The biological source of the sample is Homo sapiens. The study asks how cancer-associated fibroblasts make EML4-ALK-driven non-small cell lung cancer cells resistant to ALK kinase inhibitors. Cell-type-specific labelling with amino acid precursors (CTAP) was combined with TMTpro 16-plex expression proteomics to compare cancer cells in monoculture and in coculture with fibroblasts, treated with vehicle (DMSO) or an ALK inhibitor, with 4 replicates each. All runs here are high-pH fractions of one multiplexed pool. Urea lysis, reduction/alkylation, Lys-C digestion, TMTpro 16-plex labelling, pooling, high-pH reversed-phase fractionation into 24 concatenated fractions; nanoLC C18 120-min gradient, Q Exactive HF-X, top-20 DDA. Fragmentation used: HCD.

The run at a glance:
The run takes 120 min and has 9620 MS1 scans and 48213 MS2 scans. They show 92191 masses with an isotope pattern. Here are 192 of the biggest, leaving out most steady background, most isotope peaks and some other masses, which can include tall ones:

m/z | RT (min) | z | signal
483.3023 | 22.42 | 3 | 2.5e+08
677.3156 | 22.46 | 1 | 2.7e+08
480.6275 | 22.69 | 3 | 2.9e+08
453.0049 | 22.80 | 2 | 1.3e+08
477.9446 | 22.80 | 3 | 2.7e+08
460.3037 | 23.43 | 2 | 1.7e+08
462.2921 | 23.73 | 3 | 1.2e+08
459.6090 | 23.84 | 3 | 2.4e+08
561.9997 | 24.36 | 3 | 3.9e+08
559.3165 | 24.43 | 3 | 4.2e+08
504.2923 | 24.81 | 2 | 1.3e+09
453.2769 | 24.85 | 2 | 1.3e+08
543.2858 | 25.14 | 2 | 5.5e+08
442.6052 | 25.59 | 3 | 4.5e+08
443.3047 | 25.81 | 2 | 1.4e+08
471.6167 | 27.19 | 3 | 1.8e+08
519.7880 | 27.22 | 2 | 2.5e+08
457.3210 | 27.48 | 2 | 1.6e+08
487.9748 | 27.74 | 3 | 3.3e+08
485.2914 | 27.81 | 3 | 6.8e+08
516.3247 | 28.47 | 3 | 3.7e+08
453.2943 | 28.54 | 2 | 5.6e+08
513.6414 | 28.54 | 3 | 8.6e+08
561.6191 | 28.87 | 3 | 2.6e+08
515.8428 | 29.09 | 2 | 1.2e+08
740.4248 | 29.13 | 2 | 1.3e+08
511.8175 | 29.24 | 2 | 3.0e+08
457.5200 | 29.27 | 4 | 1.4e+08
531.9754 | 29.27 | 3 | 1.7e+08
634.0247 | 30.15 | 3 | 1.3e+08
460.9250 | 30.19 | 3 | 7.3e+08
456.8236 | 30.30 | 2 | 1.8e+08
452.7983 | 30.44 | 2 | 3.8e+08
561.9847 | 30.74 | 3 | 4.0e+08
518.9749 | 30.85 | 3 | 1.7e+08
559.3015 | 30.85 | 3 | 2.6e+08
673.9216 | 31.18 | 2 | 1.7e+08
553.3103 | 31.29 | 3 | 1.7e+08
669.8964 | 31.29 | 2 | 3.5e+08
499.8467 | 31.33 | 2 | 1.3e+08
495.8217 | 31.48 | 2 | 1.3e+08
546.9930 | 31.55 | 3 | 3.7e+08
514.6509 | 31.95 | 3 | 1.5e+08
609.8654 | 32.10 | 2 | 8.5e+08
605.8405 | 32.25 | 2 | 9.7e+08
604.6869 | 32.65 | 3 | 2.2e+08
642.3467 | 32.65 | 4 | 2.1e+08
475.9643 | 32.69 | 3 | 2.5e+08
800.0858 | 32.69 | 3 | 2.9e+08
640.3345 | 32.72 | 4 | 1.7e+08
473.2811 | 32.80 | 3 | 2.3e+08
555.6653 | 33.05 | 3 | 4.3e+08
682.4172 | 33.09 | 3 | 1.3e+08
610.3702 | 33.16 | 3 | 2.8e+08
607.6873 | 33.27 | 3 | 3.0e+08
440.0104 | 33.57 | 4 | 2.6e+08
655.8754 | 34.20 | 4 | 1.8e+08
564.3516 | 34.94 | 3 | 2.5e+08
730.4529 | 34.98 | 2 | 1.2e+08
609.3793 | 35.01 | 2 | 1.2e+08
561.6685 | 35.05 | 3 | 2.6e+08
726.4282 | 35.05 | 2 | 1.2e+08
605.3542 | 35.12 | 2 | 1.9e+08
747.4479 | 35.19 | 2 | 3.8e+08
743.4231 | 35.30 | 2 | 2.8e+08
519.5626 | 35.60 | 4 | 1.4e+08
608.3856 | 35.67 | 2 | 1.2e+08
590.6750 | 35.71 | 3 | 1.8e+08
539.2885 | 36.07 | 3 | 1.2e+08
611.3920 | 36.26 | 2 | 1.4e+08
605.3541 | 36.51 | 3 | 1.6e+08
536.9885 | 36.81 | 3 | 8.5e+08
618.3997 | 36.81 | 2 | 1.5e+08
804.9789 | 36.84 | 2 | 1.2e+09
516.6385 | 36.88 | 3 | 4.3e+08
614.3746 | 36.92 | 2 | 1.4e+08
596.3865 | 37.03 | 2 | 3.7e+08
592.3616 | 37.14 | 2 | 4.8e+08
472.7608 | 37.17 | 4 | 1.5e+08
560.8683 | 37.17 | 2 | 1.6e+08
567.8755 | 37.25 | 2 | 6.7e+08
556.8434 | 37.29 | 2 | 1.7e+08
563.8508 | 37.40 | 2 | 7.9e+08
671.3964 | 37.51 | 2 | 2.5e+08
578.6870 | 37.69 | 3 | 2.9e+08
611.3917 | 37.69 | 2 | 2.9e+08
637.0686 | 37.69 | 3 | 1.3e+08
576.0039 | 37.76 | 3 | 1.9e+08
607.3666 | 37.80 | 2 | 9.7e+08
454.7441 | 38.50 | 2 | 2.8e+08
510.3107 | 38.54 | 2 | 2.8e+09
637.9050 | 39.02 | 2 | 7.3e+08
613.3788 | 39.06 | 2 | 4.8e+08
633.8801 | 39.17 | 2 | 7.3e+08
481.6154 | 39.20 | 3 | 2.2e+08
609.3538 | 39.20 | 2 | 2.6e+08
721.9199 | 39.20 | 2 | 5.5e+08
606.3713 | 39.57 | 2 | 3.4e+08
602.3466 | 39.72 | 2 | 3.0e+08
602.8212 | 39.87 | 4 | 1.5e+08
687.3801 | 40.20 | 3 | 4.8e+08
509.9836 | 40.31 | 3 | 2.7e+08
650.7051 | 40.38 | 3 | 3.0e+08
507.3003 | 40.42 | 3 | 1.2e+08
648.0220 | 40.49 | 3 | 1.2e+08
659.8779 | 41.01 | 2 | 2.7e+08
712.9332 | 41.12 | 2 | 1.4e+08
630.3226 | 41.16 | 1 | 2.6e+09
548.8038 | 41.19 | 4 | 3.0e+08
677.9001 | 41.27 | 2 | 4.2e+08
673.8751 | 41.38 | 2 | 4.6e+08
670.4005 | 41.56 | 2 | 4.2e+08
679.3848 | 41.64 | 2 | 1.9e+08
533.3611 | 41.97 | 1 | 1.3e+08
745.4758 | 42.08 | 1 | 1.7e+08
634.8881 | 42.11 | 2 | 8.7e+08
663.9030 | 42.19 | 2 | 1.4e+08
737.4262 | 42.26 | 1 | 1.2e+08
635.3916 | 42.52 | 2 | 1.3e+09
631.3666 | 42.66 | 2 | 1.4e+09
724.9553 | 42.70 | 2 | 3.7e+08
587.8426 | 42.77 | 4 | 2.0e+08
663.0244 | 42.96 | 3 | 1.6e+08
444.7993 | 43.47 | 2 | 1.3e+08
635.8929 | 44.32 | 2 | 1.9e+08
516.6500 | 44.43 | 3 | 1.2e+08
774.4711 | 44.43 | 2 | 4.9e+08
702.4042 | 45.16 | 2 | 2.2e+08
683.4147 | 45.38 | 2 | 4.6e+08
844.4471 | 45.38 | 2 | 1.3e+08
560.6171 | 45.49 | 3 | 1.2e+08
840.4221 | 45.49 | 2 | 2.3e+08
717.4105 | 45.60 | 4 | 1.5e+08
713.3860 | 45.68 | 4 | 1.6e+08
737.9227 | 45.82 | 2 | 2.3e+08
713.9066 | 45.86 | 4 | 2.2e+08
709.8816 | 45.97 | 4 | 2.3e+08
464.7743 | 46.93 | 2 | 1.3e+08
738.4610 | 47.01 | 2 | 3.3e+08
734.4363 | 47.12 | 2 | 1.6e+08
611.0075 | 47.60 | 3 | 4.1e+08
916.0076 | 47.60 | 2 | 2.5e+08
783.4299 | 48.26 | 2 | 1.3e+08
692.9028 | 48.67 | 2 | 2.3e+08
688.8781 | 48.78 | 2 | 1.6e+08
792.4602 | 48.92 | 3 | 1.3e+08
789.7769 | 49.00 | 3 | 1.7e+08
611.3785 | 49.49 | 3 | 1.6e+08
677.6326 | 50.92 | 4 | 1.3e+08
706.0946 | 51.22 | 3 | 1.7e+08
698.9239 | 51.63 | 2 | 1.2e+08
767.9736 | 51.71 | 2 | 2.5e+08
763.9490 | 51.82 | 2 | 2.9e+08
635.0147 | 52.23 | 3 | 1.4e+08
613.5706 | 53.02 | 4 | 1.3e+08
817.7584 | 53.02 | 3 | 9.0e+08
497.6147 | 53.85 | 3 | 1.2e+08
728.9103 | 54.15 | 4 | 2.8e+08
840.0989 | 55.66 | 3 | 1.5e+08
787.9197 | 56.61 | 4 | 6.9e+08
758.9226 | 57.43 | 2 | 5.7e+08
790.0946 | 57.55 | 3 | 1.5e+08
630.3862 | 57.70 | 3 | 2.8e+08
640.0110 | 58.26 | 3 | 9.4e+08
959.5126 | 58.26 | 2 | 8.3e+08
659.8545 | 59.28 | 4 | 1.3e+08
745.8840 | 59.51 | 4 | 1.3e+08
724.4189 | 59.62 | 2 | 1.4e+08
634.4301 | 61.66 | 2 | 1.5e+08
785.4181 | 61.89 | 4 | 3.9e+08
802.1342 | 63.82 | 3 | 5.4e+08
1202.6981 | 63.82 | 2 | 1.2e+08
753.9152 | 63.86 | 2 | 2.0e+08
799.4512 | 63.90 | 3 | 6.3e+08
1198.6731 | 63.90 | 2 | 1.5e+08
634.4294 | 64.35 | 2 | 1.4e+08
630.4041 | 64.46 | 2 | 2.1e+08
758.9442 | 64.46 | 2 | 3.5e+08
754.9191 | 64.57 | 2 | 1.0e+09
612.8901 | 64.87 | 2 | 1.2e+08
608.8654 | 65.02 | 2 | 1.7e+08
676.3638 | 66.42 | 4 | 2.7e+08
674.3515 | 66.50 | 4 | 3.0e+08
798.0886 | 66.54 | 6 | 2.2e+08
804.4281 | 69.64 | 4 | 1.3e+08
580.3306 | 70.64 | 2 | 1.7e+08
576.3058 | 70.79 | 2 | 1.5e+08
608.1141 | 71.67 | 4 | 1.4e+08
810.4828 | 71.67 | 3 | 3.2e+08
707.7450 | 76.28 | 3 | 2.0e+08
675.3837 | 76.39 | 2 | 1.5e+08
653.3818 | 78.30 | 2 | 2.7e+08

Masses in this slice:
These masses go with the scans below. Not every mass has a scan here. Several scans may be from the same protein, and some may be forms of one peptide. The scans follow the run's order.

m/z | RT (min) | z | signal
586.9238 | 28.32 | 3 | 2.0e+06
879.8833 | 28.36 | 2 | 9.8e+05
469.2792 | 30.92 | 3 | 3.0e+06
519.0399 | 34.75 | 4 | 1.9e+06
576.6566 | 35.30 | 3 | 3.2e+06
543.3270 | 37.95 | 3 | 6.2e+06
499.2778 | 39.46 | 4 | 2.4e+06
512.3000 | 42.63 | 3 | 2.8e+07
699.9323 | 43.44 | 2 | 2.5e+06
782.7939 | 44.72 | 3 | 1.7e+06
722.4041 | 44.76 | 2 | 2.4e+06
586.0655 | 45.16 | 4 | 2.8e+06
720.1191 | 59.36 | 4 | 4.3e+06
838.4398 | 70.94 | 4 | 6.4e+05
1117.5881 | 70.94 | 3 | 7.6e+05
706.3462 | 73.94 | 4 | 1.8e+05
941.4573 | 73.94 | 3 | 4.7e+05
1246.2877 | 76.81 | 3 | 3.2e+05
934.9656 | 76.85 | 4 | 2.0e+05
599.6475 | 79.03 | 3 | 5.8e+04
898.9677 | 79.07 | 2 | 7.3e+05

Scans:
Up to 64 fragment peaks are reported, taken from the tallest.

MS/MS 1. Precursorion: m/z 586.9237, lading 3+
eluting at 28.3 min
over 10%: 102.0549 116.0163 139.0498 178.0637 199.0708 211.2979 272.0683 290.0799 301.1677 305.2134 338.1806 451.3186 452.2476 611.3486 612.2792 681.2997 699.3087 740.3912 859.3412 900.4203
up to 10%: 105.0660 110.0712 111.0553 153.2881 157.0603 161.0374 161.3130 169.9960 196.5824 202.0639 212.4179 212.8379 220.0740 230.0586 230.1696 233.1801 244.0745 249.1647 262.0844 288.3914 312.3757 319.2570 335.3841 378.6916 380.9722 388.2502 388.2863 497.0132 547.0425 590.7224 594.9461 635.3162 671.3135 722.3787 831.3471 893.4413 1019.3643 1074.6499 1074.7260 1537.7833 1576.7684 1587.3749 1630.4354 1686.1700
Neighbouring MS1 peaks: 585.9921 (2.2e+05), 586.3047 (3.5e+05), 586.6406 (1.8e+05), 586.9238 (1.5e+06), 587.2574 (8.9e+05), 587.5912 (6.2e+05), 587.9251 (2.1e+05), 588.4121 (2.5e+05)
Assigned peaks: 102.05: immonium E, 262.08: internal-C[+57.0215]E-CO, 272.07: internal-C[+57.0215]E-H2O, 290.08: internal-C[+57.0215]E, 305.21: whole tag, 451.32: y1, 452.25: b1, 611.35: y2, 612.28: b2, 635.32: b3-CH4SO, 671.31: a3, 681.30: b3-H2O, 699.31: b3, 722.38: y3-H2O, 740.39: y3, 831.35: a4, 859.34: b4, 900.42: y4, 1019.36: b5
Ranked matches:
1) [+304.2071]-M[+15.9949]C[+57.0215]SC[+57.0215]C[+57.0215]EC[+57.0215]K[+304.2071] | 0.99

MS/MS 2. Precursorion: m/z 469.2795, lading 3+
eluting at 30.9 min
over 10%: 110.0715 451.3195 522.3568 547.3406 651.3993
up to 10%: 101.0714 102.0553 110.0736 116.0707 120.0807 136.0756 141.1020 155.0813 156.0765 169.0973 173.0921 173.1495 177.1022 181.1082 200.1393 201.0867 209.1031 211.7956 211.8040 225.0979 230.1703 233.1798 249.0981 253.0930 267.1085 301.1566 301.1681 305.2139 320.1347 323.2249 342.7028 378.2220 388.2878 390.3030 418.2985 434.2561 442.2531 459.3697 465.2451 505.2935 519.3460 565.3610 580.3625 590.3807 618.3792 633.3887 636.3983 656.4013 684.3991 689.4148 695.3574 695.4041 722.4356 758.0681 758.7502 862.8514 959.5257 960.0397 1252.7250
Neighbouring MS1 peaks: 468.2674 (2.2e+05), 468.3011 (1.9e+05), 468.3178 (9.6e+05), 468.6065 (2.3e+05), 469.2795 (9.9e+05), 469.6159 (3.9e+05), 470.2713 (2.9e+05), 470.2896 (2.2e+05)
Assigned peaks: 102.06: immonium E, 110.07: immonium H, 173.09: internal-AE-CO, 181.11: internal-HA-CO, 201.09: internal-AE, 209.10: internal-HA, 249.10: internal-EH-H2O, 267.11: internal-EH, 305.21: whole tag, 342.70: b3^2, 378.22: b4^2, 390.30: a1, 418.30: b1, 451.32: y1, 519.35: a2, 522.36: y2, 547.34: b2, 633.39: y3-H2O, 651.40: y3, 656.40: a3, 684.40: b3, 722.44: y4
Ranked matches:
1) [+304.2071]-LEHAEAK[+304.2071] | 0.99

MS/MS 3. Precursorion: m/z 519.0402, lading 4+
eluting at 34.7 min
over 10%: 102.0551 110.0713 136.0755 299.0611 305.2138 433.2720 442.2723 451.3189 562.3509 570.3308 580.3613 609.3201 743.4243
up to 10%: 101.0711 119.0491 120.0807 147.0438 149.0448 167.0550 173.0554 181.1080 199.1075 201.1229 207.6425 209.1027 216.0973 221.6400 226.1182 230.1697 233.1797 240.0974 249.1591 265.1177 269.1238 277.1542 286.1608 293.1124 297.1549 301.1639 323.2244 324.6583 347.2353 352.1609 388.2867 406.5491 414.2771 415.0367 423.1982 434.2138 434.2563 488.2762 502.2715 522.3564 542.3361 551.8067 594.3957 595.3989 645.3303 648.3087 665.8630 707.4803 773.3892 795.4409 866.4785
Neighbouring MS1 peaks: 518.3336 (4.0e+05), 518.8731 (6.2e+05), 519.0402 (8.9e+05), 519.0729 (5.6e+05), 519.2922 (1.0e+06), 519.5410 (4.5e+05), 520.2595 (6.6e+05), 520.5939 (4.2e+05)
Assigned peaks: 101.07: immonium Q, 102.06: immonium E, 110.07: immonium H, 136.08: immonium Y, 181.11: internal-AH-CO, 209.10: internal-AH, 226.12: internal-PQ, 265.12: internal-YE-CO, 277.15: b2-NH3^2, 293.11: internal-YE, 297.15: internal-PQA, 305.21: whole tag, 352.16: internal-HVD, 406.55: b8^3, 423.20: internal-AHVD, 433.27: b1, 434.21: internal-HPQA, 451.32: y1, 502.27: b6^2, 542.34: a2, 551.81: b7^2, 562.35: y2-H2O, 570.33: b2, 580.36: y2, 609.32: b8^2, 648.31: internal-PQAHVD, 665.86: b9^2, 743.42: y3, 795.44: b4, 866.48: b5
Ranked matches:
1) [+304.2071]-QHPQAHVDIYEK[+304.2071] | 0.99

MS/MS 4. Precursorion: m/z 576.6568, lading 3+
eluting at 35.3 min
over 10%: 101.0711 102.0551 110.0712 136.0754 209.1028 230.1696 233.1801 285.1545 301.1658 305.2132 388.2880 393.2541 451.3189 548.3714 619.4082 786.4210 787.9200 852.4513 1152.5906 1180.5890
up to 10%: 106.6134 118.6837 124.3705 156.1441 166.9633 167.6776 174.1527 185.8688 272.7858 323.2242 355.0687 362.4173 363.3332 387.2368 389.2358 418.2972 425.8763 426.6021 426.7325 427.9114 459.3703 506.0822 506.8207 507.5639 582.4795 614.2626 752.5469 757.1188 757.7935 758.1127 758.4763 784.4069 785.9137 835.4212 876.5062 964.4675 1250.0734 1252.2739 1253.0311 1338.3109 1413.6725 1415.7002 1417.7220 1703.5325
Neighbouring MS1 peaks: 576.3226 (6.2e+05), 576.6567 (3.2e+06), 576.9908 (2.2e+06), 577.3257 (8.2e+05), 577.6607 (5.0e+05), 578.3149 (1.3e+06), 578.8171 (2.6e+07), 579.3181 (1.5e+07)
Assigned peaks: 101.07: immonium Q, 102.06: immonium E, 305.21: whole tag, 426.73: b4^2, 451.32: y1, 548.37: y2, 619.41: y3, 835.42: b4-NH3, 852.45: b4, 876.51: y5, 964.47: b5-NH3, 1152.59: a7, 1180.59: b7
Ranked matches:
1) [+304.2071]-FREDEQAPK[+304.2071] | 0.98

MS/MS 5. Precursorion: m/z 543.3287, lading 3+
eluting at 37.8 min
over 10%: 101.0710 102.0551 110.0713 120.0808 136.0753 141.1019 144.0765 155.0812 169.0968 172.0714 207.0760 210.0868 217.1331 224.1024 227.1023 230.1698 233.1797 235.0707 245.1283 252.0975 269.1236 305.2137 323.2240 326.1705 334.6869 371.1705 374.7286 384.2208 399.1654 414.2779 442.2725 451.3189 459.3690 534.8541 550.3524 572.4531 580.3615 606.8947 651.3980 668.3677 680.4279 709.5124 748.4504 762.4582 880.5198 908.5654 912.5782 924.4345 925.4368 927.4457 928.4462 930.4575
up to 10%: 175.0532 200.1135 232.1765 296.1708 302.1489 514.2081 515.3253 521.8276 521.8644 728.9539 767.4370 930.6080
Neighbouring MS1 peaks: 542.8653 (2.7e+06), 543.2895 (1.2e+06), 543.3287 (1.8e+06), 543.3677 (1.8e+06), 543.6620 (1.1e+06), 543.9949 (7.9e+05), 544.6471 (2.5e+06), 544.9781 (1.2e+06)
Assigned peaks: 102.06: immonium E, 110.07: immonium H, 305.21: whole tag, 326.17: internal-PEV, 334.69: b3^2, 374.73: y4^2, 384.22: b4^2, 414.28: a1, 442.27: b1, 451.32: y1, 580.36: y2, 651.40: y3, 668.37: b3, 748.45: y4, 767.44: b4, 880.52: b5
Ranked matches:
1) [+304.2071]-HPEVLPAEK[+304.2071] | 0.99

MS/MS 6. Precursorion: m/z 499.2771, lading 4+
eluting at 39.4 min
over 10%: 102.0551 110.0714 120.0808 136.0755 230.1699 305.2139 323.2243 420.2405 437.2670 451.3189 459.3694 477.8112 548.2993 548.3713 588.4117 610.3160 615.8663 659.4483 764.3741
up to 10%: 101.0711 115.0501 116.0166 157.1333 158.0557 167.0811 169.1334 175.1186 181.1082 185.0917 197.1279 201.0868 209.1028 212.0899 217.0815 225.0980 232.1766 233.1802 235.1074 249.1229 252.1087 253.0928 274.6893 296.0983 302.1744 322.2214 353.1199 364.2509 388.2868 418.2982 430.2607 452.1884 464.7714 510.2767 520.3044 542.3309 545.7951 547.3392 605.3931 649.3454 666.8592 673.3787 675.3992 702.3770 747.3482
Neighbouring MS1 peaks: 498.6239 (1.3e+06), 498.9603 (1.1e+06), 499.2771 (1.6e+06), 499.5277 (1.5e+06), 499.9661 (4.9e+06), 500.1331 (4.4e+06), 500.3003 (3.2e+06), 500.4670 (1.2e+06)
Assigned peaks: 101.07: immonium Q, 102.06: immonium E, 110.07: immonium H, 120.08: immonium F, 217.08: internal-TD, 274.69: y2^2, 305.21: whole tag, 420.24: b1, 451.32: y1, 477.81: y5^2, 520.30: a2, 542.33: y6^2, 548.30: b2, 548.37: y2, 615.87: y7^2, 649.35: b3, 673.38: y8^2, 747.35: b4-NH3, 764.37: b4
Ranked matches:
1) [+304.2071]-DQTDFEHRIPK[+304.2071] | 0.99

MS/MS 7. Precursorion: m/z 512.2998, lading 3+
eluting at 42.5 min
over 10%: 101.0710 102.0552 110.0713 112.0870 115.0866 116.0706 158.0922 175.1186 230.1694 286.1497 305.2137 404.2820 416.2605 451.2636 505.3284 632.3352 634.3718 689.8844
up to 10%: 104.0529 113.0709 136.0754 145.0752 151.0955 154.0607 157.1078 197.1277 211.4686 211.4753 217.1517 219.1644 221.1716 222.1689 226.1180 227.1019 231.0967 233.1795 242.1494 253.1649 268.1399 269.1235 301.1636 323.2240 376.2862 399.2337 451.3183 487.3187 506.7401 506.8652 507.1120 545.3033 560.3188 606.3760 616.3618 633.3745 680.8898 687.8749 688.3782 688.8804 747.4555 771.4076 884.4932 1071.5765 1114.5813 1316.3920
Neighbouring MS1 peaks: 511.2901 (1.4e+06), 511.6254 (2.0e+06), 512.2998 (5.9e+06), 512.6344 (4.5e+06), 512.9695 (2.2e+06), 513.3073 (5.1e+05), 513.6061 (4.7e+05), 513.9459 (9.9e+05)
Assigned peaks: 101.07: immonium Q, 102.06: immonium E, 112.09: immonium R-NH3, 157.11: y1-H2O, 158.09: y1-NH3, 175.12: y1, 231.10: internal-TE, 242.15: internal-LQ, 286.15: y2-NH3, 305.21: whole tag, 376.29: a1, 399.23: y3-NH3, 404.28: b1, 416.26: y3, 451.26: y7^2, 487.32: b2-H2O, 505.33: b2, 545.30: y4, 560.32: b7^2, 606.38: a3, 616.36: b3-H2O, 632.34: y5, 634.37: b3, 680.89: b9^2, 747.46: b4, 771.41: y6-NH3, 884.49: y7-NH3, 1114.58: y9-NH3
Ranked matches:
1) [+304.2071]-VTELRSELQR | 0.99

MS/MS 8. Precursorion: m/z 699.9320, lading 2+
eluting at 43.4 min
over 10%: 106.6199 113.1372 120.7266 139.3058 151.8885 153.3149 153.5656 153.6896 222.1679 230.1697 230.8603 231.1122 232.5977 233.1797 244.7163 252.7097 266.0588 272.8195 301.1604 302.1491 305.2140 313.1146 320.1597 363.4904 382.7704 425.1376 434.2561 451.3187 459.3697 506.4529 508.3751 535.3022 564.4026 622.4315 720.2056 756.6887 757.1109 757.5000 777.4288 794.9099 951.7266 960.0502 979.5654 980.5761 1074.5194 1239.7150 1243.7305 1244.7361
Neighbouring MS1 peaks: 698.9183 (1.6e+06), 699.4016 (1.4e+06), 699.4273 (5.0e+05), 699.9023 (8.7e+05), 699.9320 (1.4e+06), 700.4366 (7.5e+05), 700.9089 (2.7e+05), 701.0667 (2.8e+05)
Assigned peaks: nothing assigned
Ranked matches: no peptide assigned

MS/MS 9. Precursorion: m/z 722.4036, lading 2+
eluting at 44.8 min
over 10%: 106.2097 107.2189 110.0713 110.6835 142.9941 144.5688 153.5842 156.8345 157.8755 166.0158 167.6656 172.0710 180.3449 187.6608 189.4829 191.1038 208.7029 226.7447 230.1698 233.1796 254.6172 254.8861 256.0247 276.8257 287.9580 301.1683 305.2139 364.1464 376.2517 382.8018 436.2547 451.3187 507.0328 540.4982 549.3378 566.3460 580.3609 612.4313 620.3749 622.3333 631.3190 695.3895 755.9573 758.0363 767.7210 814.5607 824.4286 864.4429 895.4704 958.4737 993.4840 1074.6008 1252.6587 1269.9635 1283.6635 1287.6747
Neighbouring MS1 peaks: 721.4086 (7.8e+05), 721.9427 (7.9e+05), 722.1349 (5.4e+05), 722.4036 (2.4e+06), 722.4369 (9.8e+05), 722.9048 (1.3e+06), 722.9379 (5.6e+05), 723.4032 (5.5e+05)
Assigned peaks: 305.21: whole tag, 436.25: b1, 451.32: y1, 549.34: b2, 566.35: y2, 620.37: b3, 695.39: y3, 824.43: y4, 895.47: y5, 993.48: b6
Ranked matches:
1) [+304.2071]-MLAEEDK[+304.2071] | 0.99

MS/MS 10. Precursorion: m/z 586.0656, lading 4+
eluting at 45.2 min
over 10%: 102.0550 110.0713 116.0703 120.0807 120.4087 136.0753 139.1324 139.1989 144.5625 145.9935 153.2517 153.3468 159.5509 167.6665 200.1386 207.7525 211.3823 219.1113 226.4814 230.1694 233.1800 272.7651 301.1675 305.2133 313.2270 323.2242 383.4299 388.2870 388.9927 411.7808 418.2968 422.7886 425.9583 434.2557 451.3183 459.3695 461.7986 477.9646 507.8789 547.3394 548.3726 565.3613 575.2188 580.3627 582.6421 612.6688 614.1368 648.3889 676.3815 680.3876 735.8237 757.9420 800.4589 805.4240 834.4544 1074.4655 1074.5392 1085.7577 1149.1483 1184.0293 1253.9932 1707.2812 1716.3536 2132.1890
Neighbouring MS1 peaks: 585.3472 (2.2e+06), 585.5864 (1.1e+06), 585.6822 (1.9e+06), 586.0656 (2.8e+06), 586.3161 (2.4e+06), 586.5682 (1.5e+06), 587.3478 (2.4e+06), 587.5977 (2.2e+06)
Assigned peaks: 102.06: immonium E, 305.21: whole tag, 418.30: b1, 451.32: y1, 547.34: b2, 565.36: y2, 648.39: a3, 676.38: b3, 680.39: y3, 805.42: b4
Ranked matches:
1) [+304.2071]-LEEEINRRMADDNK[+304.2071] | 0.99

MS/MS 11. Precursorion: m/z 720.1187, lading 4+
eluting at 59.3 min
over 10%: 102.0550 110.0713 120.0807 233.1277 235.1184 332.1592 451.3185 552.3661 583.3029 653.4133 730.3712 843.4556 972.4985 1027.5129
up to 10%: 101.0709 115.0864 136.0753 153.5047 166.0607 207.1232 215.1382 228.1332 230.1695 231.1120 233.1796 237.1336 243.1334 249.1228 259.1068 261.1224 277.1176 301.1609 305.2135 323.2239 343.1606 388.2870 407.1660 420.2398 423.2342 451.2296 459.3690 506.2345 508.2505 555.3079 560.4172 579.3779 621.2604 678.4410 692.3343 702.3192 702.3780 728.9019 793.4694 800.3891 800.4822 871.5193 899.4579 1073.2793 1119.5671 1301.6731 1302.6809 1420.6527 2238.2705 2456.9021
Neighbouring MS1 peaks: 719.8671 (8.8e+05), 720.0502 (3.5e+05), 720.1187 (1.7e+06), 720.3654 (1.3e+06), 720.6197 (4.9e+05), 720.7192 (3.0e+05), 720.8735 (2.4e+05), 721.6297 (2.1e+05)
Assigned peaks: 101.07: immonium Q, 102.06: immonium E, 110.07: immonium H, 120.08: immonium F, 136.08: immonium Y, 207.12: internal-PH-CO, 215.14: internal-LE-CO, 228.13: internal-VQ, 235.12: internal-PH, 243.13: internal-LE, 249.12: internal-EF-CO, 259.11: internal-EF-H2O, 277.12: internal-EF, 305.21: whole tag, 343.16: internal-DVQ, 407.17: internal-GDPH, 420.24: b1, 451.32: y1, 555.31: a2, 579.38: y2, 583.30: b2, 678.44: y3, 702.38: a3, 728.90: y9^2, 730.37: b3, 793.47: y4, 843.46: b4, 972.50: b5, 1119.57: b6, 1420.65: b9
Ranked matches:
1) [+304.2071]-DYFLEFEGDPHC[+57.0215]LRDVQK[+304.2071] as its M+1 isotope | 0.99

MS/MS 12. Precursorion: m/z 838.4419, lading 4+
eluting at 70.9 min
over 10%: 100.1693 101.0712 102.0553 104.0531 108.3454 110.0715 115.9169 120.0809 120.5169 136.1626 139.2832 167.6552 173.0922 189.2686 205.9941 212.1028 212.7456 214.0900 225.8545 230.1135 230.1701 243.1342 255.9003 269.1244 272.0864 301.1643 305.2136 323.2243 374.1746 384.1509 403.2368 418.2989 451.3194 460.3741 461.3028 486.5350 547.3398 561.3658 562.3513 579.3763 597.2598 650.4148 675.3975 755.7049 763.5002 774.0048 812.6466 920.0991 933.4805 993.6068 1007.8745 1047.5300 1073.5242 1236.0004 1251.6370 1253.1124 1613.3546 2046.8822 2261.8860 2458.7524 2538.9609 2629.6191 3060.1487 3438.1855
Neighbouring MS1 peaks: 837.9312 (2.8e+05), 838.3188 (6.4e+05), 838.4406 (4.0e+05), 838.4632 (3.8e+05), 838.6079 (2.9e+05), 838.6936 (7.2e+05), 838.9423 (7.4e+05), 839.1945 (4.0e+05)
Assigned peaks: 101.07: immonium Q, 102.06: immonium E, 104.05: immonium M, 269.12: internal-NPG, 305.21: whole tag, 374.17: internal-IME, 384.15: internal-PGND, 418.30: b1, 451.32: y1, 547.34: b2, 561.37: y2-H2O, 562.35: y2-NH3, 579.38: y2, 597.26: internal-PGNDNV, 650.41: y3, 675.40: b3, 763.50: y4, 933.48: b5, 1047.53: b6
Ranked matches:
1) [+304.2071]-LEQEENPGNDNVTIMELQTQLAQK[+304.2071] | 0.90

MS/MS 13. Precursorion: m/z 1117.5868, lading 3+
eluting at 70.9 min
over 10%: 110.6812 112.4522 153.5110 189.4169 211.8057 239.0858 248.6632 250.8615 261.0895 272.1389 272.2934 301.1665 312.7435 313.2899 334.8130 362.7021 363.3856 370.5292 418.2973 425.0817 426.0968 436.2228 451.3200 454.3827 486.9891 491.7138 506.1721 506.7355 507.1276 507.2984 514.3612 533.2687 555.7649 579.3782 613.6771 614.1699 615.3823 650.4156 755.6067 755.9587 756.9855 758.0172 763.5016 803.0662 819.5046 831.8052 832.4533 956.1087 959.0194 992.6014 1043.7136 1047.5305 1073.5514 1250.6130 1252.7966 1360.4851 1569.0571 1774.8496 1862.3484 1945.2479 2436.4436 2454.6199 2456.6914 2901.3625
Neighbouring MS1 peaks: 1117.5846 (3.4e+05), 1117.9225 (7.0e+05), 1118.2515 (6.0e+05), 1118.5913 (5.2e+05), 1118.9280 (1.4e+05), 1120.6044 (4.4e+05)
The same neutral mass as scan 12, in a different charge state and at about the same time. Shared peaks include scan 12's b1, b6, y1, y2, y3 and y4.
Assigned peaks: 418.30: b1, 451.32: y1, 579.38: y2, 650.42: y3, 763.50: y4, 992.60: y6, 1047.53: b6
Ranked matches:
1) [+304.2071]-LEQEENPGNDNVTIMELQTQLAQK[+304.2071] | 0.90

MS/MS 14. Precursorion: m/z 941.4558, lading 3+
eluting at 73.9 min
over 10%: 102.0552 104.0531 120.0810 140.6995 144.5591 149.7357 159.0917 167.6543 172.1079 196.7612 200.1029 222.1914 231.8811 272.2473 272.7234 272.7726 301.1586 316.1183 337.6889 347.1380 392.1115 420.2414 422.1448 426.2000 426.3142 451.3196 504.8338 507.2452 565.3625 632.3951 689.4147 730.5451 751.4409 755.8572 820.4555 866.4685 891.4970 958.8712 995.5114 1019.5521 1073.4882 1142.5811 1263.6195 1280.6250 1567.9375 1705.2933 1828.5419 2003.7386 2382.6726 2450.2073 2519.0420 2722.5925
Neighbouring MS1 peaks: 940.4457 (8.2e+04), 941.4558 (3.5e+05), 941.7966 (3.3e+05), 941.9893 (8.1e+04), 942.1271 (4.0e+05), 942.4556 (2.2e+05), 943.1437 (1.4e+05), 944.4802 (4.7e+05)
Assigned peaks: 102.06: immonium E, 104.05: immonium M, 120.08: immonium F, 159.09: immonium W, 172.11: internal-AQ-CO, 200.10: internal-AQ, 347.14: internal-M[+15.9949]AQ, 392.11: internal-DEM[+15.9949], 420.24: b1, 451.32: y1, 565.36: y2, 632.40: b3, 689.41: b4, 751.44: y3, 820.46: b5, 866.47: y4, 891.50: b6, 995.51: y5, 1019.55: b7, 1142.58: y6, 1263.62: b9
Ranked matches:
1) [+304.2071]-DVLGMAQDEM[+15.9949]AQAFEDWNK[+304.2071] | 0.99

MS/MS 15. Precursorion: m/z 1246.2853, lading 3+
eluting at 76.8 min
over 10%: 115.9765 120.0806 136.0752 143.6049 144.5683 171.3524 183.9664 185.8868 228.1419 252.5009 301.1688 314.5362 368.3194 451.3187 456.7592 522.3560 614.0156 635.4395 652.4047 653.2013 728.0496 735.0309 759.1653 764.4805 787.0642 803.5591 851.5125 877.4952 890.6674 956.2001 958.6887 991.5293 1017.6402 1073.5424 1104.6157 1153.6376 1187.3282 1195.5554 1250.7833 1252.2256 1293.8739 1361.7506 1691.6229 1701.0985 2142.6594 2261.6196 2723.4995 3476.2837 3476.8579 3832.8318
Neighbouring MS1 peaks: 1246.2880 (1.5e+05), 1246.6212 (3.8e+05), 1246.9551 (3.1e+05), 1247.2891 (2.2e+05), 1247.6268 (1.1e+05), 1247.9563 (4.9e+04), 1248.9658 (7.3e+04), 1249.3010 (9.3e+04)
Assigned peaks: 120.08: immonium F, 136.08: immonium Y, 451.32: y1, 522.36: y2, 635.44: y3, 764.48: y4, 851.51: y5, 877.50: b5, 991.53: b6, 1104.62: b7, 1153.64: y8, 1361.75: b10
Ranked matches:
1) [+304.2071]-QETLTNISAVNYDFDEEYFSNTSELAK[+304.2071] | 0.90

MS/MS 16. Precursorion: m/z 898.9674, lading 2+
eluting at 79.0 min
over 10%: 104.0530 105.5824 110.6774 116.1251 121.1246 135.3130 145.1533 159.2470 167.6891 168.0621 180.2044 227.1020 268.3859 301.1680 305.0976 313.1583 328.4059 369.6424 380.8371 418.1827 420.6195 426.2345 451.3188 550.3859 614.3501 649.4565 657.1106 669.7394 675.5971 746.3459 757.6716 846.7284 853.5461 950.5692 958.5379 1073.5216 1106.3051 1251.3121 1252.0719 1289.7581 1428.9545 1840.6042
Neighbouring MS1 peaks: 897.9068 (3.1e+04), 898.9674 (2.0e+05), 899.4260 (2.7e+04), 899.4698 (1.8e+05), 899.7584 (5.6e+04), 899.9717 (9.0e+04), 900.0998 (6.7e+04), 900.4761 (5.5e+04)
Assigned peaks: 104.05: immonium M, 305.10: b2, 418.18: b3, 451.32: y1, 550.39: y2, 649.46: y3, 853.55: y5
Ranked matches:
1) [+42.0106]-MMLGPEGGEGFVVK[+304.2071] | 0.90

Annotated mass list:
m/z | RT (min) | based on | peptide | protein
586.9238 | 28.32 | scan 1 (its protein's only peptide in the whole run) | [+304.2071]-M[+15.9949]C[+57.0215]SC[+57.0215]C[+57.0215]EC[+57.0215]K[+304.2071] | COL6A1 (rests on one peptide)
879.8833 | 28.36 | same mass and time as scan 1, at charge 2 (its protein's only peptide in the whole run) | [+304.2071]-M[+15.9949]C[+57.0215]SC[+57.0215]C[+57.0215]EC[+57.0215]K[+304.2071] | COL6A1 (rests on one peptide)
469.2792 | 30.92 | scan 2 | [+304.2071]-LEHAEAK[+304.2071] | GOLGA4
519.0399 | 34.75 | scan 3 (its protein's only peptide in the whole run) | [+304.2071]-QHPQAHVDIYEK[+304.2071] | FDXR (or a close relative) (rests on one peptide)
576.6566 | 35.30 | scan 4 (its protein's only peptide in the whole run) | [+304.2071]-FREDEQAPK[+304.2071] | CASC3 (rests on one peptide)
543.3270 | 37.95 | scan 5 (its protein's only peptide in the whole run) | [+304.2071]-HPEVLPAEK[+304.2071] | REPS1 (rests on one peptide)
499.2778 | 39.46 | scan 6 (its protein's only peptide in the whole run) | [+304.2071]-DQTDFEHRIPK[+304.2071] | PFKM (rests on one peptide)
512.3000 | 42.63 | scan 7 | [+304.2071]-VTELRSELQR | HNRNPUL2
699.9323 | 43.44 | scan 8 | no label | -
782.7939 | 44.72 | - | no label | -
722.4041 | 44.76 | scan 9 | [+304.2071]-MLAEEDK[+304.2071] | GOLGA4
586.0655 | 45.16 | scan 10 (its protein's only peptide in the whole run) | [+304.2071]-LEEEINRRMADDNK[+304.2071] | PTPRA (rests on one peptide)
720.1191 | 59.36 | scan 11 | [+304.2071]-DYFLEFEGDPHC[+57.0215]LRDVQK[+304.2071] as its M+1 isotope | GNA13
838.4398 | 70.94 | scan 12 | [+304.2071]-LEQEENPGNDNVTIMELQTQLAQK[+304.2071] | GOLGA4
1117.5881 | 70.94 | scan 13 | [+304.2071]-LEQEENPGNDNVTIMELQTQLAQK[+304.2071] | GOLGA4
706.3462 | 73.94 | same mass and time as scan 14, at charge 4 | [+304.2071]-DVLGMAQDEM[+15.9949]AQAFEDWNK[+304.2071] | PGD
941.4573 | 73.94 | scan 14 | [+304.2071]-DVLGMAQDEM[+15.9949]AQAFEDWNK[+304.2071] | PGD
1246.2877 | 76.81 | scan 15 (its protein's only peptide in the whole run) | [+304.2071]-QETLTNISAVNYDFDEEYFSNTSELAK[+304.2071] | DAPK3 (rests on one peptide)
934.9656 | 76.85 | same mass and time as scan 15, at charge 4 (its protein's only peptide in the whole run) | [+304.2071]-QETLTNISAVNYDFDEEYFSNTSELAK[+304.2071] | DAPK3 (rests on one peptide)
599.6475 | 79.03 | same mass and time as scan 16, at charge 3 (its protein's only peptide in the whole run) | [+42.0106]-MMLGPEGGEGFVVK[+304.2071] | HNRNPF (rests on one peptide)
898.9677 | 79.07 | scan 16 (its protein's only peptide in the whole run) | [+42.0106]-MMLGPEGGEGFVVK[+304.2071] | HNRNPF (rests on one peptide)

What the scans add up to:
- Scans 2, 9, 12 and 13: 3 peptides of Golgin subfamily A member 4 (GOLGA4, Q13439). These scans cover residues 1162-1168, 1780-1786 and 2092-2115 of its 2230 residues.